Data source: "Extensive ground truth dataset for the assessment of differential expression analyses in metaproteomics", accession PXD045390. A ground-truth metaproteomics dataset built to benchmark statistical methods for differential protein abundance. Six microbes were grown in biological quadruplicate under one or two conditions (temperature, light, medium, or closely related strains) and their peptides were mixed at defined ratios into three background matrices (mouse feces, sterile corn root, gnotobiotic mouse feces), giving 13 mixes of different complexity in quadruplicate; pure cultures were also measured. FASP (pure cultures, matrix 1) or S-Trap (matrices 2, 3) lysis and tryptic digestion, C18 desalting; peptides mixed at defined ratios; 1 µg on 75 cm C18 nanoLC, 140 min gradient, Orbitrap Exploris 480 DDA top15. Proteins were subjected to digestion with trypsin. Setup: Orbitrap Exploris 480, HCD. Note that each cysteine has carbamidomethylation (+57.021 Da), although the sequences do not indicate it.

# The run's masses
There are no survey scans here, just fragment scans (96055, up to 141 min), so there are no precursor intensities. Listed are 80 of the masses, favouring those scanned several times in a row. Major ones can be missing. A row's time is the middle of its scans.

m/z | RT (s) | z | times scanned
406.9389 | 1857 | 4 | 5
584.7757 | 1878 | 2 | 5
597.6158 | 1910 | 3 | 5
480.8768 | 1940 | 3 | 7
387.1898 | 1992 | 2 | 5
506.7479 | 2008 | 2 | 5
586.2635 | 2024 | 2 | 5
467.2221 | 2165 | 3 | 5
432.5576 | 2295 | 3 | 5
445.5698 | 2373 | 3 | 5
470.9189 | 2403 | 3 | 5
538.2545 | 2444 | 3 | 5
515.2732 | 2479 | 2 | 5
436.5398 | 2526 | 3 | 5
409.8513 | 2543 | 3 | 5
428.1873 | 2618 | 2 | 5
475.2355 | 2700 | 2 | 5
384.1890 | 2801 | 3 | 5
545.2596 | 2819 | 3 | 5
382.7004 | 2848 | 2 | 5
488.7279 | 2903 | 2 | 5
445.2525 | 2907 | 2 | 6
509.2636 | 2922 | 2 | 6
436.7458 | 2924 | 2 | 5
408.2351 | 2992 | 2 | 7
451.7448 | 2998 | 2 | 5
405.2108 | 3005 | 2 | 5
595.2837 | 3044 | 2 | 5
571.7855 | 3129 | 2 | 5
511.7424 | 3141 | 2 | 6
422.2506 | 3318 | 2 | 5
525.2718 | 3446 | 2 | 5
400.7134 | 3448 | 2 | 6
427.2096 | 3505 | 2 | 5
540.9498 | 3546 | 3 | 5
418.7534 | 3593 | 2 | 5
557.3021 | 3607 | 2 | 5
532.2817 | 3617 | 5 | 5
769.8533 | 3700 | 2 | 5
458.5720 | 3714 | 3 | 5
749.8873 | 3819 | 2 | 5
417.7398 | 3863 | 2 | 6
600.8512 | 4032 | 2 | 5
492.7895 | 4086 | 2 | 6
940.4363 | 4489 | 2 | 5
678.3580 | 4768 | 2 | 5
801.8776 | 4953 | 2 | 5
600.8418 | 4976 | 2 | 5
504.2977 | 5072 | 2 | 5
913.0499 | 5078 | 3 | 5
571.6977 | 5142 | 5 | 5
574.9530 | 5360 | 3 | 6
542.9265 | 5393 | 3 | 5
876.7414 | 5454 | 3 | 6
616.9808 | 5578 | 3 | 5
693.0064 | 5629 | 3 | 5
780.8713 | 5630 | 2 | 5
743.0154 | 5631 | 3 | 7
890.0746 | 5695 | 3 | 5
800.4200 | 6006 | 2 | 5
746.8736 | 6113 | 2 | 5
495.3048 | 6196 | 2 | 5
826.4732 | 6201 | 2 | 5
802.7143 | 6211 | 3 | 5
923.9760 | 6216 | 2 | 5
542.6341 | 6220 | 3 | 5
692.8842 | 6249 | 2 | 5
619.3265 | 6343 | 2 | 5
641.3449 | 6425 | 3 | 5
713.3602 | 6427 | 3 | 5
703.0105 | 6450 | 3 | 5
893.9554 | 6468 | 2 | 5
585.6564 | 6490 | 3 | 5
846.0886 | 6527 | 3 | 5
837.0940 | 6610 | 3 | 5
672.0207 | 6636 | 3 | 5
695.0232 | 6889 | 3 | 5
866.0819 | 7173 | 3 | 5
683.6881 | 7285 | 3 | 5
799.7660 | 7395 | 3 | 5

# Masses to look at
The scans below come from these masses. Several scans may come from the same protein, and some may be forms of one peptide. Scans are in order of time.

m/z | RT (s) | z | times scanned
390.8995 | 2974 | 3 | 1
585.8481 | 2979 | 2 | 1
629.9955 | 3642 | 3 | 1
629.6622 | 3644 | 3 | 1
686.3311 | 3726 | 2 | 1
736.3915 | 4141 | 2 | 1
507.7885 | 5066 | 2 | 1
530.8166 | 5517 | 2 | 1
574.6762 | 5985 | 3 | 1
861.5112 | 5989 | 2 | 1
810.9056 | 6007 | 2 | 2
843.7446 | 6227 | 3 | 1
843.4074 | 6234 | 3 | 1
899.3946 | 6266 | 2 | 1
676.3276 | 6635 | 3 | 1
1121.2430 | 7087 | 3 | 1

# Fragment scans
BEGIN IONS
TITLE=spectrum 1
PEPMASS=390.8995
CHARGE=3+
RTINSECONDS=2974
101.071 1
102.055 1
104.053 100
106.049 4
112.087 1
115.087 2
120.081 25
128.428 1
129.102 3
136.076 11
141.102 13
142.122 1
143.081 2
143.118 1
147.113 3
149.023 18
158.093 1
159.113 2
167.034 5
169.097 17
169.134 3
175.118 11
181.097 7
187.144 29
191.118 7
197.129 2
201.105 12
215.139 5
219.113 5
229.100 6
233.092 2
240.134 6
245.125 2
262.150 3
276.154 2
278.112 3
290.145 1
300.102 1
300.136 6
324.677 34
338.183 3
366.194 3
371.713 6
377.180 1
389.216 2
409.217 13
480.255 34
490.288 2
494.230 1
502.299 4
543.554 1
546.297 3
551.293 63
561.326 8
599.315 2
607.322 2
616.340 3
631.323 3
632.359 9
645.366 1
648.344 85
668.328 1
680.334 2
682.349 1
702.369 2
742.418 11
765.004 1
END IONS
First choice: TLTIPVKNER
Match confidence: 0.80
Annotation:
175.118,y1 +R
546.297,y4 +KNE
645.366,y5 +V
742.418,y6 +P
371.713,y6(2+)
215.139,b2 +TL
158.093,y1-NH3
197.129,b2-H2O
187.144,a2
102.055,E immonium
112.087,R-NH3 immonium
Looks chimeric with: MPAAFSR/2 at m/z 390.20, with b2 229.100, y2 262.150, b3 300.136, y3 409.217, y4 480.255, y5 551.293, y6 648.344

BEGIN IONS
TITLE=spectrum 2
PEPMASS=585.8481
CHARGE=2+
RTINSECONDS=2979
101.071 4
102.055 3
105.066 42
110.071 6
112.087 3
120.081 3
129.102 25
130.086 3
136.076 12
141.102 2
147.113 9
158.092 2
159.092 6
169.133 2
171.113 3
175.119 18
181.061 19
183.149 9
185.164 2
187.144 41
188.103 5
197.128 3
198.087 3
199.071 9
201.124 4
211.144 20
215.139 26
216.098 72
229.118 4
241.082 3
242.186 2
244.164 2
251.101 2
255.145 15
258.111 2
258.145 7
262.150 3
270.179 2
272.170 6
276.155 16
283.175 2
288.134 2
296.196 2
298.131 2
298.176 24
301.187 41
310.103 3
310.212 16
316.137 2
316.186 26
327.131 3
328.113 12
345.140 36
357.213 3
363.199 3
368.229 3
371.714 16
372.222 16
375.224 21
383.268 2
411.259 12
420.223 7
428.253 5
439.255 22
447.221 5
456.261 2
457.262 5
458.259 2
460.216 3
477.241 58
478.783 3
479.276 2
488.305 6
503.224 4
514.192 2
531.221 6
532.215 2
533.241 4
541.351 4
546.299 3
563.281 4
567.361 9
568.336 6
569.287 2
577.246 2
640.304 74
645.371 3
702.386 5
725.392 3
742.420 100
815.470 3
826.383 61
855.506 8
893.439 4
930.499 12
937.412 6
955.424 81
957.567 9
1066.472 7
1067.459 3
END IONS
First choice: TLTIPVKNER
Match confidence: 0.90
Annotation:
175.119,y1 +R
546.299,y4 +KNE
645.371,y5 +V
742.420,y6 +P
371.714,y6(2+)
855.506,y7 +I
428.253,y7(2+)
478.783,y8(2+) +T
215.139,b2 +TL
316.186,b3 +T
158.092,y1-NH3
725.392,y6-NH3
363.199,y6-NH3(2+)
197.128,b2-H2O
298.176,b3-H2O
411.259,b4-H2O
187.144,a2
310.212,internal IPV
102.055,E immonium
112.087,R-NH3 immonium
Looks chimeric with: SQEWYGGTSR/2 at m/z 585.76, with b2 216.098, y2 262.150, b3 345.140, y4 420.223, y5 477.241, b4 531.221, y6 640.304, y7 826.383, y8 955.424

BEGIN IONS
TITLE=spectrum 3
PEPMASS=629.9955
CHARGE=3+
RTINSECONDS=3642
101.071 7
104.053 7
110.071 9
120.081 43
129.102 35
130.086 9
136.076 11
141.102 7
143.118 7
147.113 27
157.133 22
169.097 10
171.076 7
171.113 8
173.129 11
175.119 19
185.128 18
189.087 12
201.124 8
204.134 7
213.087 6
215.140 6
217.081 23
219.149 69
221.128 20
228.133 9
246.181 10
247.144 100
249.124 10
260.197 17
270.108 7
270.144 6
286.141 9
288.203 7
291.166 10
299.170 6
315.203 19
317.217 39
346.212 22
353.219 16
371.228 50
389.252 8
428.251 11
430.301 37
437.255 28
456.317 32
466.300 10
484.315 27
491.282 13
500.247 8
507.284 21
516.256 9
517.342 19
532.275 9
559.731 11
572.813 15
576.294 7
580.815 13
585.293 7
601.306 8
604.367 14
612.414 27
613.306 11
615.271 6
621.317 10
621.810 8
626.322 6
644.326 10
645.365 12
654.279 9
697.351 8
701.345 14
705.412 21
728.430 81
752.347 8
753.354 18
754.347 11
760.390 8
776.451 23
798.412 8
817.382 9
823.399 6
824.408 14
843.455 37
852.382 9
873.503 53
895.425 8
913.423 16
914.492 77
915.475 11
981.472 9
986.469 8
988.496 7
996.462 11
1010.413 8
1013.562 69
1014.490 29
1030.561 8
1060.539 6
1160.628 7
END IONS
First choice: TDAKEVGPDTPATITVSGK as its M+1 isotope
Match confidence: 0.99
Annotation:
147.113,y1 +K
204.134,y2 +G
291.166,y3 +S
491.282,y5 +TV
604.367,y6 +I
705.412,y7 +T
776.451,y8 +A
873.503,y9 +P
437.255,y9(2+)
217.081,b2 +TD
644.326,b6
701.345,b7 +G
913.423,b9 +PD
129.102,y1-H2O
130.086,y1-NH3
428.251,y9-H2O(2+)
270.108,b3-H2O
996.462,b10-H2O
189.087,a2
270.144,internal TPA
286.141,internal EVG

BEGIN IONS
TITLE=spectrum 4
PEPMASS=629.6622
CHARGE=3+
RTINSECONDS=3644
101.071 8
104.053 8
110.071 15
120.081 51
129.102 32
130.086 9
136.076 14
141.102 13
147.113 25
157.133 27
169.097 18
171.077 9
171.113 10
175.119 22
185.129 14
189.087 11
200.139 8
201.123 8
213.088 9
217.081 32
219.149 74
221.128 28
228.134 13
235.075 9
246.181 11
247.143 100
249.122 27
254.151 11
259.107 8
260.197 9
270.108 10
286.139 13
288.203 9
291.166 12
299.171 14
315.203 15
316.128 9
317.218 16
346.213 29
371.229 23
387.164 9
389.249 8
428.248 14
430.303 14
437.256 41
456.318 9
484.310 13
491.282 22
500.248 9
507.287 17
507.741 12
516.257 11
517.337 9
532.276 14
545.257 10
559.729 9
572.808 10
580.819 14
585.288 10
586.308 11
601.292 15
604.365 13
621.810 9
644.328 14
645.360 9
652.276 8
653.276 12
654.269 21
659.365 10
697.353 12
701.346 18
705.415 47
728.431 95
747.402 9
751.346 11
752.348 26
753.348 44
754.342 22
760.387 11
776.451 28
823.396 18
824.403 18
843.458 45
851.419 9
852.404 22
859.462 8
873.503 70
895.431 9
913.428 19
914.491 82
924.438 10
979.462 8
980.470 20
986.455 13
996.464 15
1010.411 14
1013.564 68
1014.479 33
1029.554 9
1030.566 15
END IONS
First choice: TDAKEVGPDTPATITVSGK
Match confidence: 0.99
Annotation:
147.113,y1 +K
291.166,y3 +SG
491.282,y5 +TV
604.365,y6 +I
705.415,y7 +T
776.451,y8 +A
873.503,y9 +P
437.256,y9(2+)
217.081,b2 +TD
545.257,b5 +AKE
644.328,b6 +V
701.346,b7 +G
913.428,b9 +PD
1014.479,b10 +T
507.741,b10(2+)
129.102,y1-H2O
130.086,y1-NH3
428.248,y9-H2O(2+)
270.108,b3-H2O
996.464,b10-H2O
189.087,a2
254.151,internal VGP
286.139,internal EVG

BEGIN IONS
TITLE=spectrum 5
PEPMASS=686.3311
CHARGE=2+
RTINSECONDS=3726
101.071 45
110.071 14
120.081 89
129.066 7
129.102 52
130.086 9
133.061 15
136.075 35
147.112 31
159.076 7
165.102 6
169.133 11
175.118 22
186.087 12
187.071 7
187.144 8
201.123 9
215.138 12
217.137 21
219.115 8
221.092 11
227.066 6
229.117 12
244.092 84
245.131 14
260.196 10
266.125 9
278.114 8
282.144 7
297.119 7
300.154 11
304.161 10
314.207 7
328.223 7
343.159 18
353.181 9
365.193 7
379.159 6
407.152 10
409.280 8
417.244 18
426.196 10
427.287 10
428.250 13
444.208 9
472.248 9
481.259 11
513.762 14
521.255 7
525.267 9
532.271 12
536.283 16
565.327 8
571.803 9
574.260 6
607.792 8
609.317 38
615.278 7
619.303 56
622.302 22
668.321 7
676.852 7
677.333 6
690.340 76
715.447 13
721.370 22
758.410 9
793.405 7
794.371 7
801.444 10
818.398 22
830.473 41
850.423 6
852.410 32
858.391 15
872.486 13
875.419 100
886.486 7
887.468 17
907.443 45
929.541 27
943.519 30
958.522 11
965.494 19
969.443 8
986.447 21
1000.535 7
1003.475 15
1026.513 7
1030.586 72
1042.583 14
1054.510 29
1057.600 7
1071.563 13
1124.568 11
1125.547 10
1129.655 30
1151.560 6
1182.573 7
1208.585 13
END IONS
First choice: YGGELMVTSGTEK
Match confidence: 0.90
Annotation:
147.112,y1 +K
521.255,y5
622.302,y6 +T
721.370,y7 +V
852.410,y8 +M
965.494,y9 +L
1151.560,y11 +GE
1208.585,y12 +G
221.092,b2 +YG
278.114,b3 +G
407.152,b4 +E
129.102,y1-H2O
130.086,y1-NH3
379.159,a4
136.075,Y immonium
Looks chimeric with: IMVHQPSGGFQGQASDIER/3 at m/z 686.33, with y1 175.118, b2 245.131, y2 304.161, y3 417.244, b4 481.259, y4 532.271, b5 609.317, y5 619.303, y6 690.340, b7 793.405, y7 818.398, b8 850.423, y8 875.419, b9 907.443, y9 1003.475, b10 1054.510, b11 1182.573

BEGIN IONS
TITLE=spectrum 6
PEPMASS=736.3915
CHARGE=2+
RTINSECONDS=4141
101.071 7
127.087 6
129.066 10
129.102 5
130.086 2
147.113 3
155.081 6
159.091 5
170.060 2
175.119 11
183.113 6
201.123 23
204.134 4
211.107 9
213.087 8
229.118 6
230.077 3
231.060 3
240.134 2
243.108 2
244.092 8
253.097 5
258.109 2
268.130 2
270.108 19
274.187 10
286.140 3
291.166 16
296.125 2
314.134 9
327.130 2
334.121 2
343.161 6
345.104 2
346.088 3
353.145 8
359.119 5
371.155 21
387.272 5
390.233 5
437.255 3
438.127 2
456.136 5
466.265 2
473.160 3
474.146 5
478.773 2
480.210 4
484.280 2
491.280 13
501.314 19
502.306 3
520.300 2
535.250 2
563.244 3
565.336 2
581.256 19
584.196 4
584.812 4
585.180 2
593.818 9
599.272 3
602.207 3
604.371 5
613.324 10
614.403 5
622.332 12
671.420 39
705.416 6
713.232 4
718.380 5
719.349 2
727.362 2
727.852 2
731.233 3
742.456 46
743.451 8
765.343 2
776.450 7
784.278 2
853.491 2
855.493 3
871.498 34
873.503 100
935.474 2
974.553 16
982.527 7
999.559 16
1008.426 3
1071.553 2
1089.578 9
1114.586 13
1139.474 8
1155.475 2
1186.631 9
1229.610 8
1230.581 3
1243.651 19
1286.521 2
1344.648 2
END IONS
Compared with scan 4, this peptide measures about 415.20 Da lighter. The peaks in common include scan 4's y1, y3, y5, y6, y7, y8, y9 and y9(2+). Moved by the same mass: that scan's b10 to 599.272 (b6 here).
First choice: EVGPDTPATITVSGK
Match confidence: 0.90
Annotation:
147.113,y1 +K
204.134,y2 +G
291.166,y3 +S
390.233,y4 +V
491.280,y5 +T
604.371,y6 +I
705.416,y7 +T
776.450,y8 +A
873.503,y9 +P
437.255,y9(2+)
974.553,y10 +T
1089.578,y11 +D
1186.631,y12 +P
593.818,y12(2+)
1243.651,y13 +G
622.332,y13(2+)
229.118,b2 +EV
286.140,b3 +G
599.272,b6 +PDT
129.102,y1-H2O
130.086,y1-NH3
855.493,y9-H2O
478.773,y10-H2O(2+)
1071.553,y11-H2O
584.812,y12-H2O(2+)
613.324,y13-H2O(2+)
211.107,b2-H2O
268.130,b3-H2O
480.210,b5-H2O
581.256,b6-H2O
201.123,a2
127.087,internal GP-CO
155.081,internal GP
213.087,internal PD
270.108,internal GPD
296.125,internal PDT-H2O
314.134,internal PDT
371.155,internal GPDT
484.280,internal PATIT
Looks chimeric with: GANDDQEAGINIVR/2 at m/z 736.36, with b2 129.066, y1 175.119, b3 243.108, y2 274.187, y3 387.272, b5 473.160, y4 501.314, y6 671.420, y7 742.456, y8 871.498, y9 999.559, y10 1114.586, y11 1229.610

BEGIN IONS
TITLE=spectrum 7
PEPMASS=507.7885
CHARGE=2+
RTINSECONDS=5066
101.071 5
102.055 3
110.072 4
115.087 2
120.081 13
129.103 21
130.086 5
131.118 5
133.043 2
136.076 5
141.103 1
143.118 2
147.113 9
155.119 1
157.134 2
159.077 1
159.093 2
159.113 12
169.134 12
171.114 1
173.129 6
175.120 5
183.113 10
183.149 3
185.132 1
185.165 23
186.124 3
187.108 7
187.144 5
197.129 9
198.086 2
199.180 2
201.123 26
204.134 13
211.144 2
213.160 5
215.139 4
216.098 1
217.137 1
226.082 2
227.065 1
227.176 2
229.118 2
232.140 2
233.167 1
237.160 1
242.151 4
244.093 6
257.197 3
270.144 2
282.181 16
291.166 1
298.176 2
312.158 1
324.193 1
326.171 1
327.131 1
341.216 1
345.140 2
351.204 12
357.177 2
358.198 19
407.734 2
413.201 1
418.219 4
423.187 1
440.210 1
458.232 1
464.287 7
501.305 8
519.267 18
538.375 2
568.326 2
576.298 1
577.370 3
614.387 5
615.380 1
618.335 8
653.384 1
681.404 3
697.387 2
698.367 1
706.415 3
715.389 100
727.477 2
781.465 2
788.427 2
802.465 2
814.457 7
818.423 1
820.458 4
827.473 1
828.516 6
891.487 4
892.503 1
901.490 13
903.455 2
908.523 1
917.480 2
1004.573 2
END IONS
First choice: ISVPVTWGR
Match confidence: 0.99
Annotation:
175.120,y1 +R
232.140,y2 +G
418.219,y3 +W
519.267,y4 +T
618.335,y5 +V
715.389,y6 +P
358.198,y6(2+)
814.457,y7 +V
407.734,y7(2+)
901.490,y8 +S
201.123,b2 +IS
698.367,y6-NH3
183.113,b2-H2O
282.181,b3-H2O
173.129,a2
159.113,internal SV-CO
169.134,internal VP-CO
187.108,internal SV
197.129,internal VP
298.176,internal PVT
159.093,W immonium
Looks chimeric with: VIQDTIKKPLANEILFGK/4 at m/z 507.55, with y1 147.113, y2 204.134, b2 213.160, b3 341.216, y3 351.204, y4 464.287, y5 577.370, y6 706.415, y7 820.458, y9 1004.573

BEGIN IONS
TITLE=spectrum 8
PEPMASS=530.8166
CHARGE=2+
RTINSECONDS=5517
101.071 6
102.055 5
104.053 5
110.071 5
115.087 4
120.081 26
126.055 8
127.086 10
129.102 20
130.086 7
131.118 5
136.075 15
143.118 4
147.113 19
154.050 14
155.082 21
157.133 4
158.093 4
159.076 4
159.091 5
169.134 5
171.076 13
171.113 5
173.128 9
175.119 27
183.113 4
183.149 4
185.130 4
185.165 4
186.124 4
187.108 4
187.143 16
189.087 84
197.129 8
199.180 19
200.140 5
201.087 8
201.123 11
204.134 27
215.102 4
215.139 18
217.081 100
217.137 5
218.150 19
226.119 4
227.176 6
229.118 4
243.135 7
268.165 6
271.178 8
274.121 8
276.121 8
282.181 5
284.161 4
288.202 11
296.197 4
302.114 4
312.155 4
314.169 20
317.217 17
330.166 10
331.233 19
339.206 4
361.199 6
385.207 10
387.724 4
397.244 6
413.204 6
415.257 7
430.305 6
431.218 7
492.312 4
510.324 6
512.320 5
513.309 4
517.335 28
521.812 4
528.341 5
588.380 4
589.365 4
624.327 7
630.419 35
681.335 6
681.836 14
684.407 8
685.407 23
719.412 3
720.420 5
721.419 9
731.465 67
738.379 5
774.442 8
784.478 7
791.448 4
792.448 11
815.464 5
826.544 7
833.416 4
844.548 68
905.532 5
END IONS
First choice: SELTLSLIGK
Match confidence: 0.99
Annotation:
147.113,y1 +K
204.134,y2 +G
317.217,y3 +I
430.305,y4 +L
517.335,y5 +S
630.419,y6 +L
731.465,y7 +T
844.548,y8 +L
217.081,b2 +SE
330.166,b3 +L
431.218,b4 +T
129.102,y1-H2O
130.086,y1-NH3
186.124,y2-H2O
187.108,y2-NH3
826.544,y8-H2O
312.155,b3-H2O
413.204,b4-H2O
189.087,a2
521.812,parent-H2O(2+)
143.118,internal IG-CO
171.113,internal IG
173.128,internal LS-CO
183.113,internal LS-H2O
187.143,internal LT-CO
197.129,internal LT-H2O
199.180,internal LI-CO
201.123,internal LS
215.139,internal LT
227.176,internal LI
243.135,internal EL
415.257,internal LTLS
102.055,E immonium

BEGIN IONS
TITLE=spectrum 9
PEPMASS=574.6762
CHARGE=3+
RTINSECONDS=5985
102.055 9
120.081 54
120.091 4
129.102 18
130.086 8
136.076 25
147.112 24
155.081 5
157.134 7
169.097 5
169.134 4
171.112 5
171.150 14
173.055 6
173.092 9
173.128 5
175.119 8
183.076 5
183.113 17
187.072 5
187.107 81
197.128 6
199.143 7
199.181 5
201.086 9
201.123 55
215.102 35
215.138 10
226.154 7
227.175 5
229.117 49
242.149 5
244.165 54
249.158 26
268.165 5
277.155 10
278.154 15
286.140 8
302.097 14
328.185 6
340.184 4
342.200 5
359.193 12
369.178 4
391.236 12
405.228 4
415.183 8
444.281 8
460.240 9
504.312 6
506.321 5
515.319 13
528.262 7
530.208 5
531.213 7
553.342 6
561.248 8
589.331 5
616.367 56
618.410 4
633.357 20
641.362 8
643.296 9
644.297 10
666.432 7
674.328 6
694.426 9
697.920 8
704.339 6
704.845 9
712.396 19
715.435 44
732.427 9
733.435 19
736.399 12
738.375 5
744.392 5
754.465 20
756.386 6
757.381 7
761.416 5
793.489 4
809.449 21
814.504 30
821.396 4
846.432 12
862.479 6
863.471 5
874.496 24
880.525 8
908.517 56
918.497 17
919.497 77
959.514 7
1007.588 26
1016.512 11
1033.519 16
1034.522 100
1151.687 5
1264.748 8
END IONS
First choice: DVIIRDPVVVTASLPK
Match confidence: 0.99
Annotation:
147.112,y1 +K
244.165,y2 +P
444.281,y4 +SL
515.319,y5 +A
616.367,y6 +T
715.435,y7 +V
814.504,y8 +V
697.920,y13(2+)
754.465,y14(2+) +I
215.102,b2 +DV
328.185,b3 +I
712.396,b6 +IRD
809.449,b7 +P
405.228,b7(2+)
908.517,b8 +V
1007.588,b9 +V
129.102,y1-H2O
130.086,y1-NH3
226.154,y2-H2O
249.158,y5-H2O(2+)
187.107,a2
880.525,a8
359.193,internal VTAS
Looks chimeric with: IDGEDLLIMK/2 at m/z 573.81, with b2 229.117, y2 278.154, b3 286.140, y3 391.236, b4 415.183, b5 530.208, b6 643.296, y6 732.427, y8 918.497, y9 1033.519

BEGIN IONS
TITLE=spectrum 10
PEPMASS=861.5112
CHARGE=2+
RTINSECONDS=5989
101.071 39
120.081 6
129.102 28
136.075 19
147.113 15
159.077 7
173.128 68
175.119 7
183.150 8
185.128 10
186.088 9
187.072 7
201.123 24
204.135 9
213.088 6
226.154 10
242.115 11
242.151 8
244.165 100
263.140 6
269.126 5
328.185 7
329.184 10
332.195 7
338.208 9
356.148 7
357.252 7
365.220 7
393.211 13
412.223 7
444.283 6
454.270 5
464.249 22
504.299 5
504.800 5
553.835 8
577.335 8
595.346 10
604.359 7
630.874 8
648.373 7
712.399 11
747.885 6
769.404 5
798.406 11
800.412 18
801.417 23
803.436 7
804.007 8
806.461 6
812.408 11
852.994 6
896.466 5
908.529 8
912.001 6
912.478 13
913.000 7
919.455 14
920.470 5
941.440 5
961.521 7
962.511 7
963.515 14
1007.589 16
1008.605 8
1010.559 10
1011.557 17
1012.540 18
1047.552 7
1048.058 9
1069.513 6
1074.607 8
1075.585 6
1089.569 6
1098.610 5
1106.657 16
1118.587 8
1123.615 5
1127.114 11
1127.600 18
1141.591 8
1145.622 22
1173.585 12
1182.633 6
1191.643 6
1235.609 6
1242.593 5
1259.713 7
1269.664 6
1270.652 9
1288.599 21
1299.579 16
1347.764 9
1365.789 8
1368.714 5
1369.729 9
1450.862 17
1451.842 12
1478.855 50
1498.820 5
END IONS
The same neutral mass as scan 9, in a different charge state and at about the same time. The peaks in common include scan 9's b3, b6, b8, b9, y1, y2 and y4.
First choice: DVIIRDPVVVTASLPK
Match confidence: 0.99
Annotation:
147.113,y1 +K
244.165,y2 +P
357.252,y3 +L
444.283,y4 +S
804.007,y15(2+)
328.185,b3 +DVI
712.399,b6 +IRD
908.529,b8 +PV
1007.589,b9 +V
504.299,b9(2+)
1106.657,b10 +V
553.835,b10(2+)
604.359,b11(2+) +T
1365.789,b13 +AS
1478.855,b14 +L
129.102,y1-H2O
226.154,y2-H2O
595.346,b11-H2O(2+)
630.874,b12-H2O(2+)
1347.764,b13-H2O
1450.862,a14
852.994,parent-NH3(2+)
504.800,b9(2+) M+1
Looks chimeric with: SIQGTGITPDIKVEEPLPEELQGK/3 at m/z 860.12, with b2 201.123, y2 204.135, b3 329.184, y3 332.195, y7 800.412, y9 1010.559

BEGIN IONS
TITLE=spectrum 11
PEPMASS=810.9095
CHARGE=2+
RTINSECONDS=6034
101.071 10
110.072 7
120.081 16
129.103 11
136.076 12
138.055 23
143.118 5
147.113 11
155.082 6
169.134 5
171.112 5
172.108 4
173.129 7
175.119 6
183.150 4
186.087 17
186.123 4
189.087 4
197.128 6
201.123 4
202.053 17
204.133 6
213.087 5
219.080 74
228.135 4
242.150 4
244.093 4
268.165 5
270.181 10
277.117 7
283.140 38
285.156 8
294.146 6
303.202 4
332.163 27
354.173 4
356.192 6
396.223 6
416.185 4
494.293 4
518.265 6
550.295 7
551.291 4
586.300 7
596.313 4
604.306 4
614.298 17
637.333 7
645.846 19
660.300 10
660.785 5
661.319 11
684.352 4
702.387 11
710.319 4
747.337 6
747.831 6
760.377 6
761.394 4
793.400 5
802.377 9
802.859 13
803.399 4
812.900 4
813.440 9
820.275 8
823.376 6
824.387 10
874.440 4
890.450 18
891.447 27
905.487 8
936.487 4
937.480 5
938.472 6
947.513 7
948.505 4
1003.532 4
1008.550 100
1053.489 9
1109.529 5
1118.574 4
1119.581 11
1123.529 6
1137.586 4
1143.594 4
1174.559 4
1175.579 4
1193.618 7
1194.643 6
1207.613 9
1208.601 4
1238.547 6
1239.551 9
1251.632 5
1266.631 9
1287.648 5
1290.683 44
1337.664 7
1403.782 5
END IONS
First choice: ANVAFDIPQFNGTAR
Match confidence: 0.90
Annotation:
175.119,y1 +R
518.265,y5
793.400,y7 +QF
890.450,y8 +P
1003.532,y9 +I
1118.574,y10 +D
186.087,b2 +AN
285.156,b3 +V
356.192,b4 +A
938.472,b9-H2O
101.071,Q immonium
120.081,F immonium
Looks chimeric with: AM(+15.99)LPGQPVGGGFFTVK/2 at m/z 811.42, with y1 147.113, b2 219.080, b3 332.163, b6 614.298, y10 1008.550, y13 1290.683

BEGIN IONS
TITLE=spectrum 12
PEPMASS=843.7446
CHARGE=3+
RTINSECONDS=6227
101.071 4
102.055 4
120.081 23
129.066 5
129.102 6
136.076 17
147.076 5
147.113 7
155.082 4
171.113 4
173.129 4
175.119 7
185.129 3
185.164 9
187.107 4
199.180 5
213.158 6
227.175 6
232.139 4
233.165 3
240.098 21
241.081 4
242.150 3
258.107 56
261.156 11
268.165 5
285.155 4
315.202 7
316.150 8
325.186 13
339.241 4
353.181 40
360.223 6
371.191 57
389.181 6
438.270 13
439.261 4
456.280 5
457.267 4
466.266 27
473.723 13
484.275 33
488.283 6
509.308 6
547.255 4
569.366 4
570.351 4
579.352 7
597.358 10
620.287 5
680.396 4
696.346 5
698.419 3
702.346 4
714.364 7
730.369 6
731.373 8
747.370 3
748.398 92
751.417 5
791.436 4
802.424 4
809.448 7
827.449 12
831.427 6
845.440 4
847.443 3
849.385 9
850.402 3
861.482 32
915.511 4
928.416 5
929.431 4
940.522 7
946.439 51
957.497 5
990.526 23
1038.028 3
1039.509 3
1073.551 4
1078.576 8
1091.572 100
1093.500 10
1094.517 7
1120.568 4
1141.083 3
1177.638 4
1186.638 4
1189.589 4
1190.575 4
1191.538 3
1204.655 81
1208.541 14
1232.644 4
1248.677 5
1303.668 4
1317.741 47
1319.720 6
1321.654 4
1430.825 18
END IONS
First choice: IVSQTSNLGGYSIDFPTQENAMR as its M+1 isotope
Match confidence: 0.85
Also possible: IVSQTSNLGGYTVDFPTQENAMR as its M+1 isotope, 0.05
Annotation, taking the likeliest candidate:
175.119,y1 +R
620.287,y5
849.385,y7 +TQ
946.439,y8 +P
473.723,y8(2+)
1093.500,y9 +F
547.255,y9(2+)
1208.541,y10 +D
213.158,b2 +IV
730.369,b7
957.497,b10 +LGG
1120.568,b11 +Y
928.416,y8-H2O
1189.589,b12-H2O
1190.575,b12-NH3
1303.668,b13-NH3
185.164,a2
101.071,Q immonium
102.055,E immonium
120.081,F immonium
136.076,Y immonium
731.373,b7 M+1

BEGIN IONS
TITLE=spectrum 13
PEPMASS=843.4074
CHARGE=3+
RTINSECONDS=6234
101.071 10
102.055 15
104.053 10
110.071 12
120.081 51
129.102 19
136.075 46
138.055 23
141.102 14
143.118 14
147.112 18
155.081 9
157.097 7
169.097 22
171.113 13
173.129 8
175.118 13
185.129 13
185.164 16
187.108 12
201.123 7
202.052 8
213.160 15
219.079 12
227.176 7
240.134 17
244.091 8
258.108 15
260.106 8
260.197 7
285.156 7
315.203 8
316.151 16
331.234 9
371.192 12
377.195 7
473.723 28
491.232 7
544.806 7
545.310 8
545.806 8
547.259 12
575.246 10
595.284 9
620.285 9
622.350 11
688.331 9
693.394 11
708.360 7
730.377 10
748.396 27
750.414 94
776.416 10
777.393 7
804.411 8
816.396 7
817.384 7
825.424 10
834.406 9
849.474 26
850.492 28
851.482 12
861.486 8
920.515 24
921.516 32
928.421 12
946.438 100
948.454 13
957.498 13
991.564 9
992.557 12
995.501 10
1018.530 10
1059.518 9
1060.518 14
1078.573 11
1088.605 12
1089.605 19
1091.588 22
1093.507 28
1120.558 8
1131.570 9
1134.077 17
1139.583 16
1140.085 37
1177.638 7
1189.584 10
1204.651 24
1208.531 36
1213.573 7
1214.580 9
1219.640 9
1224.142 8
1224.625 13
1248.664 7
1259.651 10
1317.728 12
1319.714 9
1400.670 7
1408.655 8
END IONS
First choice: IVSQTSNLGGYSIDFPTQENAMR
Match confidence: 0.85
Also possible: IVSQTSNLGGYTVDFPTQENAMR, 0.15
Annotation, taking the likeliest candidate:
175.118,y1 +R
377.195,y3 +AM
491.232,y4 +N
620.285,y5 +E
946.438,y8 +PTQ
473.723,y8(2+)
1093.507,y9 +F
547.259,y9(2+)
1208.531,y10 +D
1408.655,y12 +SI
213.160,b2 +IV
730.377,b7
957.498,b10 +LGG
1120.558,b11 +Y
928.421,y8-H2O
1189.584,b12-H2O
185.164,a2
285.156,internal NLG
316.151,internal SID
101.071,Q immonium
102.055,E immonium
104.053,M immonium
120.081,F immonium
136.075,Y immonium
Looks chimeric with: AM(+15.99)ENLLQKDPSINVIHTINEPAAVGAYQALK/4 at m/z 841.95, with y1 147.112, b2 219.079, y2 260.197, y3 331.234, b5 575.246, y5 622.350, b6 688.331, y6 693.394, y7 750.414, b7 816.396, y9 920.515, b9 1059.518, y11 1088.605

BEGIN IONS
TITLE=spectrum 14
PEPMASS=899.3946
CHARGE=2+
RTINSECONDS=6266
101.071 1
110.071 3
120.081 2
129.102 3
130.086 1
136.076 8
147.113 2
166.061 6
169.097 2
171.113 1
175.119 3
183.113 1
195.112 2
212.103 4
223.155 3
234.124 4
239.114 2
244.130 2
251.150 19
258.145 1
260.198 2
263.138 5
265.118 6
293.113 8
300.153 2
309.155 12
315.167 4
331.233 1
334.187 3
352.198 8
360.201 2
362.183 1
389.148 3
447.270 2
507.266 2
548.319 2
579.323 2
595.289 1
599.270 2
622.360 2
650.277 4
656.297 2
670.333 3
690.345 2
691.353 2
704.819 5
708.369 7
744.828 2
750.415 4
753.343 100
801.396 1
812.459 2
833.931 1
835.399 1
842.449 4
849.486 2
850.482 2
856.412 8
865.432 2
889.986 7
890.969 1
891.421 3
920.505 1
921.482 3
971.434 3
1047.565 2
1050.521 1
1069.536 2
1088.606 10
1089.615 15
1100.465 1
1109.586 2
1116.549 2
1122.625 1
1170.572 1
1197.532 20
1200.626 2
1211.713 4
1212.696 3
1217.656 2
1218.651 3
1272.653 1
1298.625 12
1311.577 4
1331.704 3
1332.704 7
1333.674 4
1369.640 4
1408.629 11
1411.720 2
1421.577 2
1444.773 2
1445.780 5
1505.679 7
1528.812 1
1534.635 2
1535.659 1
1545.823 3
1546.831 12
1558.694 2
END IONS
First choice: YEPPNPEDWYFGQR
Match confidence: 0.99
Annotation:
175.119,y1 +R
360.201,y3 +GQ
507.266,y4 +F
670.333,y5 +Y
856.412,y6 +W
971.434,y7 +D
1197.532,y9 +PE
599.270,y9(2+)
1311.577,y10 +N
656.297,y10(2+)
1408.629,y11 +P
704.819,y11(2+)
1505.679,y12 +P
753.343,y12(2+)
293.113,b2 +YE
744.828,y12-NH3(2+)
1421.577,b11-NH3
265.118,a2
195.112,internal PP
212.103,internal PN
309.155,internal PPN
650.277,internal PPNPED
101.071,Q immonium
120.081,F immonium
136.076,Y immonium

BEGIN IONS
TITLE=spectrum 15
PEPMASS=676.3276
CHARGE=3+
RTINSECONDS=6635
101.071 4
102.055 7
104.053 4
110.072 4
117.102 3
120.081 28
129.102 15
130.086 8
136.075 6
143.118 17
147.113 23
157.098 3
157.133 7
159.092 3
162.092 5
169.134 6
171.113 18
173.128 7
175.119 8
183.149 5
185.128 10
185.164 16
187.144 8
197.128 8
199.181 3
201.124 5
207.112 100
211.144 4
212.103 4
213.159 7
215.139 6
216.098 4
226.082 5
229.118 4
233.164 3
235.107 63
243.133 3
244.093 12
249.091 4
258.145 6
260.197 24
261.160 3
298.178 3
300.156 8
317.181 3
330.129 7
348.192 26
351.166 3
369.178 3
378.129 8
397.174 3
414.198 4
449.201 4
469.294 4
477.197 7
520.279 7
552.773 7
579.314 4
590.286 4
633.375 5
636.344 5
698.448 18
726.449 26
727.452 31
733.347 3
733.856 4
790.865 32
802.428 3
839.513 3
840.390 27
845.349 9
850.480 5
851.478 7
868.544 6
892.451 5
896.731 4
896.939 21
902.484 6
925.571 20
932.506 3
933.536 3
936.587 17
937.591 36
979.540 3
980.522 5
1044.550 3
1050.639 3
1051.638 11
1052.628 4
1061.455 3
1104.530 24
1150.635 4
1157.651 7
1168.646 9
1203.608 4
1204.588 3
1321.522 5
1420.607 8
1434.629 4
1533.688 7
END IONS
First choice: SFLVDDFVPDRTDMEIK
Match confidence: 0.99
Annotation:
147.113,y1 +K
260.197,y2 +I
520.279,y4 +ME
892.451,y7 +RTD
1104.530,y9 +PD
552.773,y9(2+)
1203.608,y10 +V
733.347,y12(2+) +DF
790.865,y13(2+) +D
840.390,y14(2+) +V
896.939,y15(2+) +L
235.107,b2 +SF
348.192,b3 +L
129.102,y1-H2O
130.086,y1-NH3
207.112,a2
169.134,internal VP-CO
185.164,internal LV-CO
197.128,internal VP
213.159,internal LV
215.139,internal EI-CO
233.164,internal FL-CO
243.133,internal EI
261.160,internal FL
330.129,internal VDD
378.129,internal DDF
477.197,internal VDDF
102.055,E immonium
104.053,M immonium
120.081,F immonium
Looks chimeric with: GLENPLPVILER/2 at m/z 675.39, with b2 171.113, y1 175.119, b3 300.156, b4 414.198, y6 726.449, b9 933.536, y8 936.587

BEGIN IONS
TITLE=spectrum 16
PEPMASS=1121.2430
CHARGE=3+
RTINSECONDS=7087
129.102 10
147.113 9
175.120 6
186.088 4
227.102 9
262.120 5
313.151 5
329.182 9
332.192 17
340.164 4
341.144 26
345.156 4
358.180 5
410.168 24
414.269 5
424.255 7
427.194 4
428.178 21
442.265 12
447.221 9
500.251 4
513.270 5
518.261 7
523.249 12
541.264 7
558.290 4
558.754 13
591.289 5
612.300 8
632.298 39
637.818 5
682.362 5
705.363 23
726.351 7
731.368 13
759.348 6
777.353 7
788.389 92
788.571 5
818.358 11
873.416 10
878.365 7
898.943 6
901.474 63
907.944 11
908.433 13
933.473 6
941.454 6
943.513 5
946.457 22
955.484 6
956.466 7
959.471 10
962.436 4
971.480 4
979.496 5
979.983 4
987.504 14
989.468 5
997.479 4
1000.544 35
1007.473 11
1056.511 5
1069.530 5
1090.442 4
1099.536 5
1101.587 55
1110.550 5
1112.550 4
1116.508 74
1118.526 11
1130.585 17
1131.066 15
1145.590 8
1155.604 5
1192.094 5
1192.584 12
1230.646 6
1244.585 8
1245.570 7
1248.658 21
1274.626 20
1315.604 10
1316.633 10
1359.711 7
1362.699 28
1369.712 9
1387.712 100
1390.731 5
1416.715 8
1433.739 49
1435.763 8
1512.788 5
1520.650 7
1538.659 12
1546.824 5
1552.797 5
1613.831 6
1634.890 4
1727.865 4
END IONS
First choice: ASIGIKPEFSDELPENSIANFTVIGVNADGQK as its M+1 isotope
Match confidence: 0.99
Annotation:
147.113,y1 +K
332.192,y3 +GQ
447.221,y4 +D
518.261,y5 +A
632.298,y6 +N
731.368,y7 +V
788.389,y8 +G
901.474,y9 +I
1000.544,y10 +V
1101.587,y11 +T
1248.658,y12 +F
1362.699,y13 +N
1433.739,y14 +A
1546.824,y15 +I
987.504,y19(2+)
329.182,b4
442.265,b5 +I
1145.590,b11
1274.626,b12 +E
637.818,b12(2+)
1387.712,b13 +L
1727.865,b16 +PEN
907.944,b17(2+) +S
129.102,y1-H2O
500.251,y5-H2O
1230.646,y12-H2O
1416.715,y14-NH3
424.255,b5-H2O
1369.712,b13-H2O
898.943,b17-H2O(2+)
955.484,b18-H2O(2+)
414.269,a5
1359.711,a13
186.088,internal AN
227.102,internal PE
262.120,internal NF
341.144,internal PEN
428.178,internal PENS
541.264,internal PENSI
612.300,internal PENSIA

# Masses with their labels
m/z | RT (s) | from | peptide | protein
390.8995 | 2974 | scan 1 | TLTIPVKNER (uncertain) | Apple domain-containing protein (Q1M724), if the peptide is right
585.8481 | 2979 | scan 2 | TLTIPVKNER | Apple domain-containing protein (Q1M724)
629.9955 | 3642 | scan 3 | TDAKEVGPDTPATITVSGK as its M+1 isotope | Apple domain-containing protein (Q1M724)
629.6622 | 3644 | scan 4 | TDAKEVGPDTPATITVSGK | Apple domain-containing protein (Q1M724)
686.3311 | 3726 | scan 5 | YGGELMVTSGTEK | Apple domain-containing protein (Q1M724)
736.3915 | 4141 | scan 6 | EVGPDTPATITVSGK | Apple domain-containing protein (Q1M724)
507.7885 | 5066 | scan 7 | ISVPVTWGR | Apple domain-containing protein (Q1M724)
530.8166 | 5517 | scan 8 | SELTLSLIGK | Apple domain-containing protein (Q1M724)
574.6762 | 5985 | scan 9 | DVIIRDPVVVTASLPK | Apple domain-containing protein (Q1M724)
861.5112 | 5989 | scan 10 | DVIIRDPVVVTASLPK | Apple domain-containing protein (Q1M724)
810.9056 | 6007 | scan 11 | ANVAFDIPQFNGTAR | Apple domain-containing protein (Q1M724)
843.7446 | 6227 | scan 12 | IVSQTSNLGGYSIDFPTQENAMR as its M+1 isotope | Apple domain-containing protein (Q1M724)
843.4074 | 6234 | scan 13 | IVSQTSNLGGYSIDFPTQENAMR | Apple domain-containing protein (Q1M724)
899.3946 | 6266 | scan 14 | YEPPNPEDWYFGQR | Apple domain-containing protein (Q1M724)
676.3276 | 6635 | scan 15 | SFLVDDFVPDRTDMEIK | Apple domain-containing protein (Q1M724)
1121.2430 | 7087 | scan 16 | ASIGIKPEFSDELPENSIANFTVIGVNADGQK as its M+1 isotope | Apple domain-containing protein (Q1M724)

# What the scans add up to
- Scans 2, 3, 4, 5, 6, 7, 8, 9, 10, 11, 12, 13, 14, 15 and 16: 12 peptides of Apple domain-containing protein (pRL110013, Q1M724, Rhizobium johnstonii). These scans cover residues 645-667, 687-722, 816-857, 908-916, 975-987, 1099-1112, 1172-1186, 1203-1218 and 1271-1280 of its 1822 residues. Scan 1 may belong here too.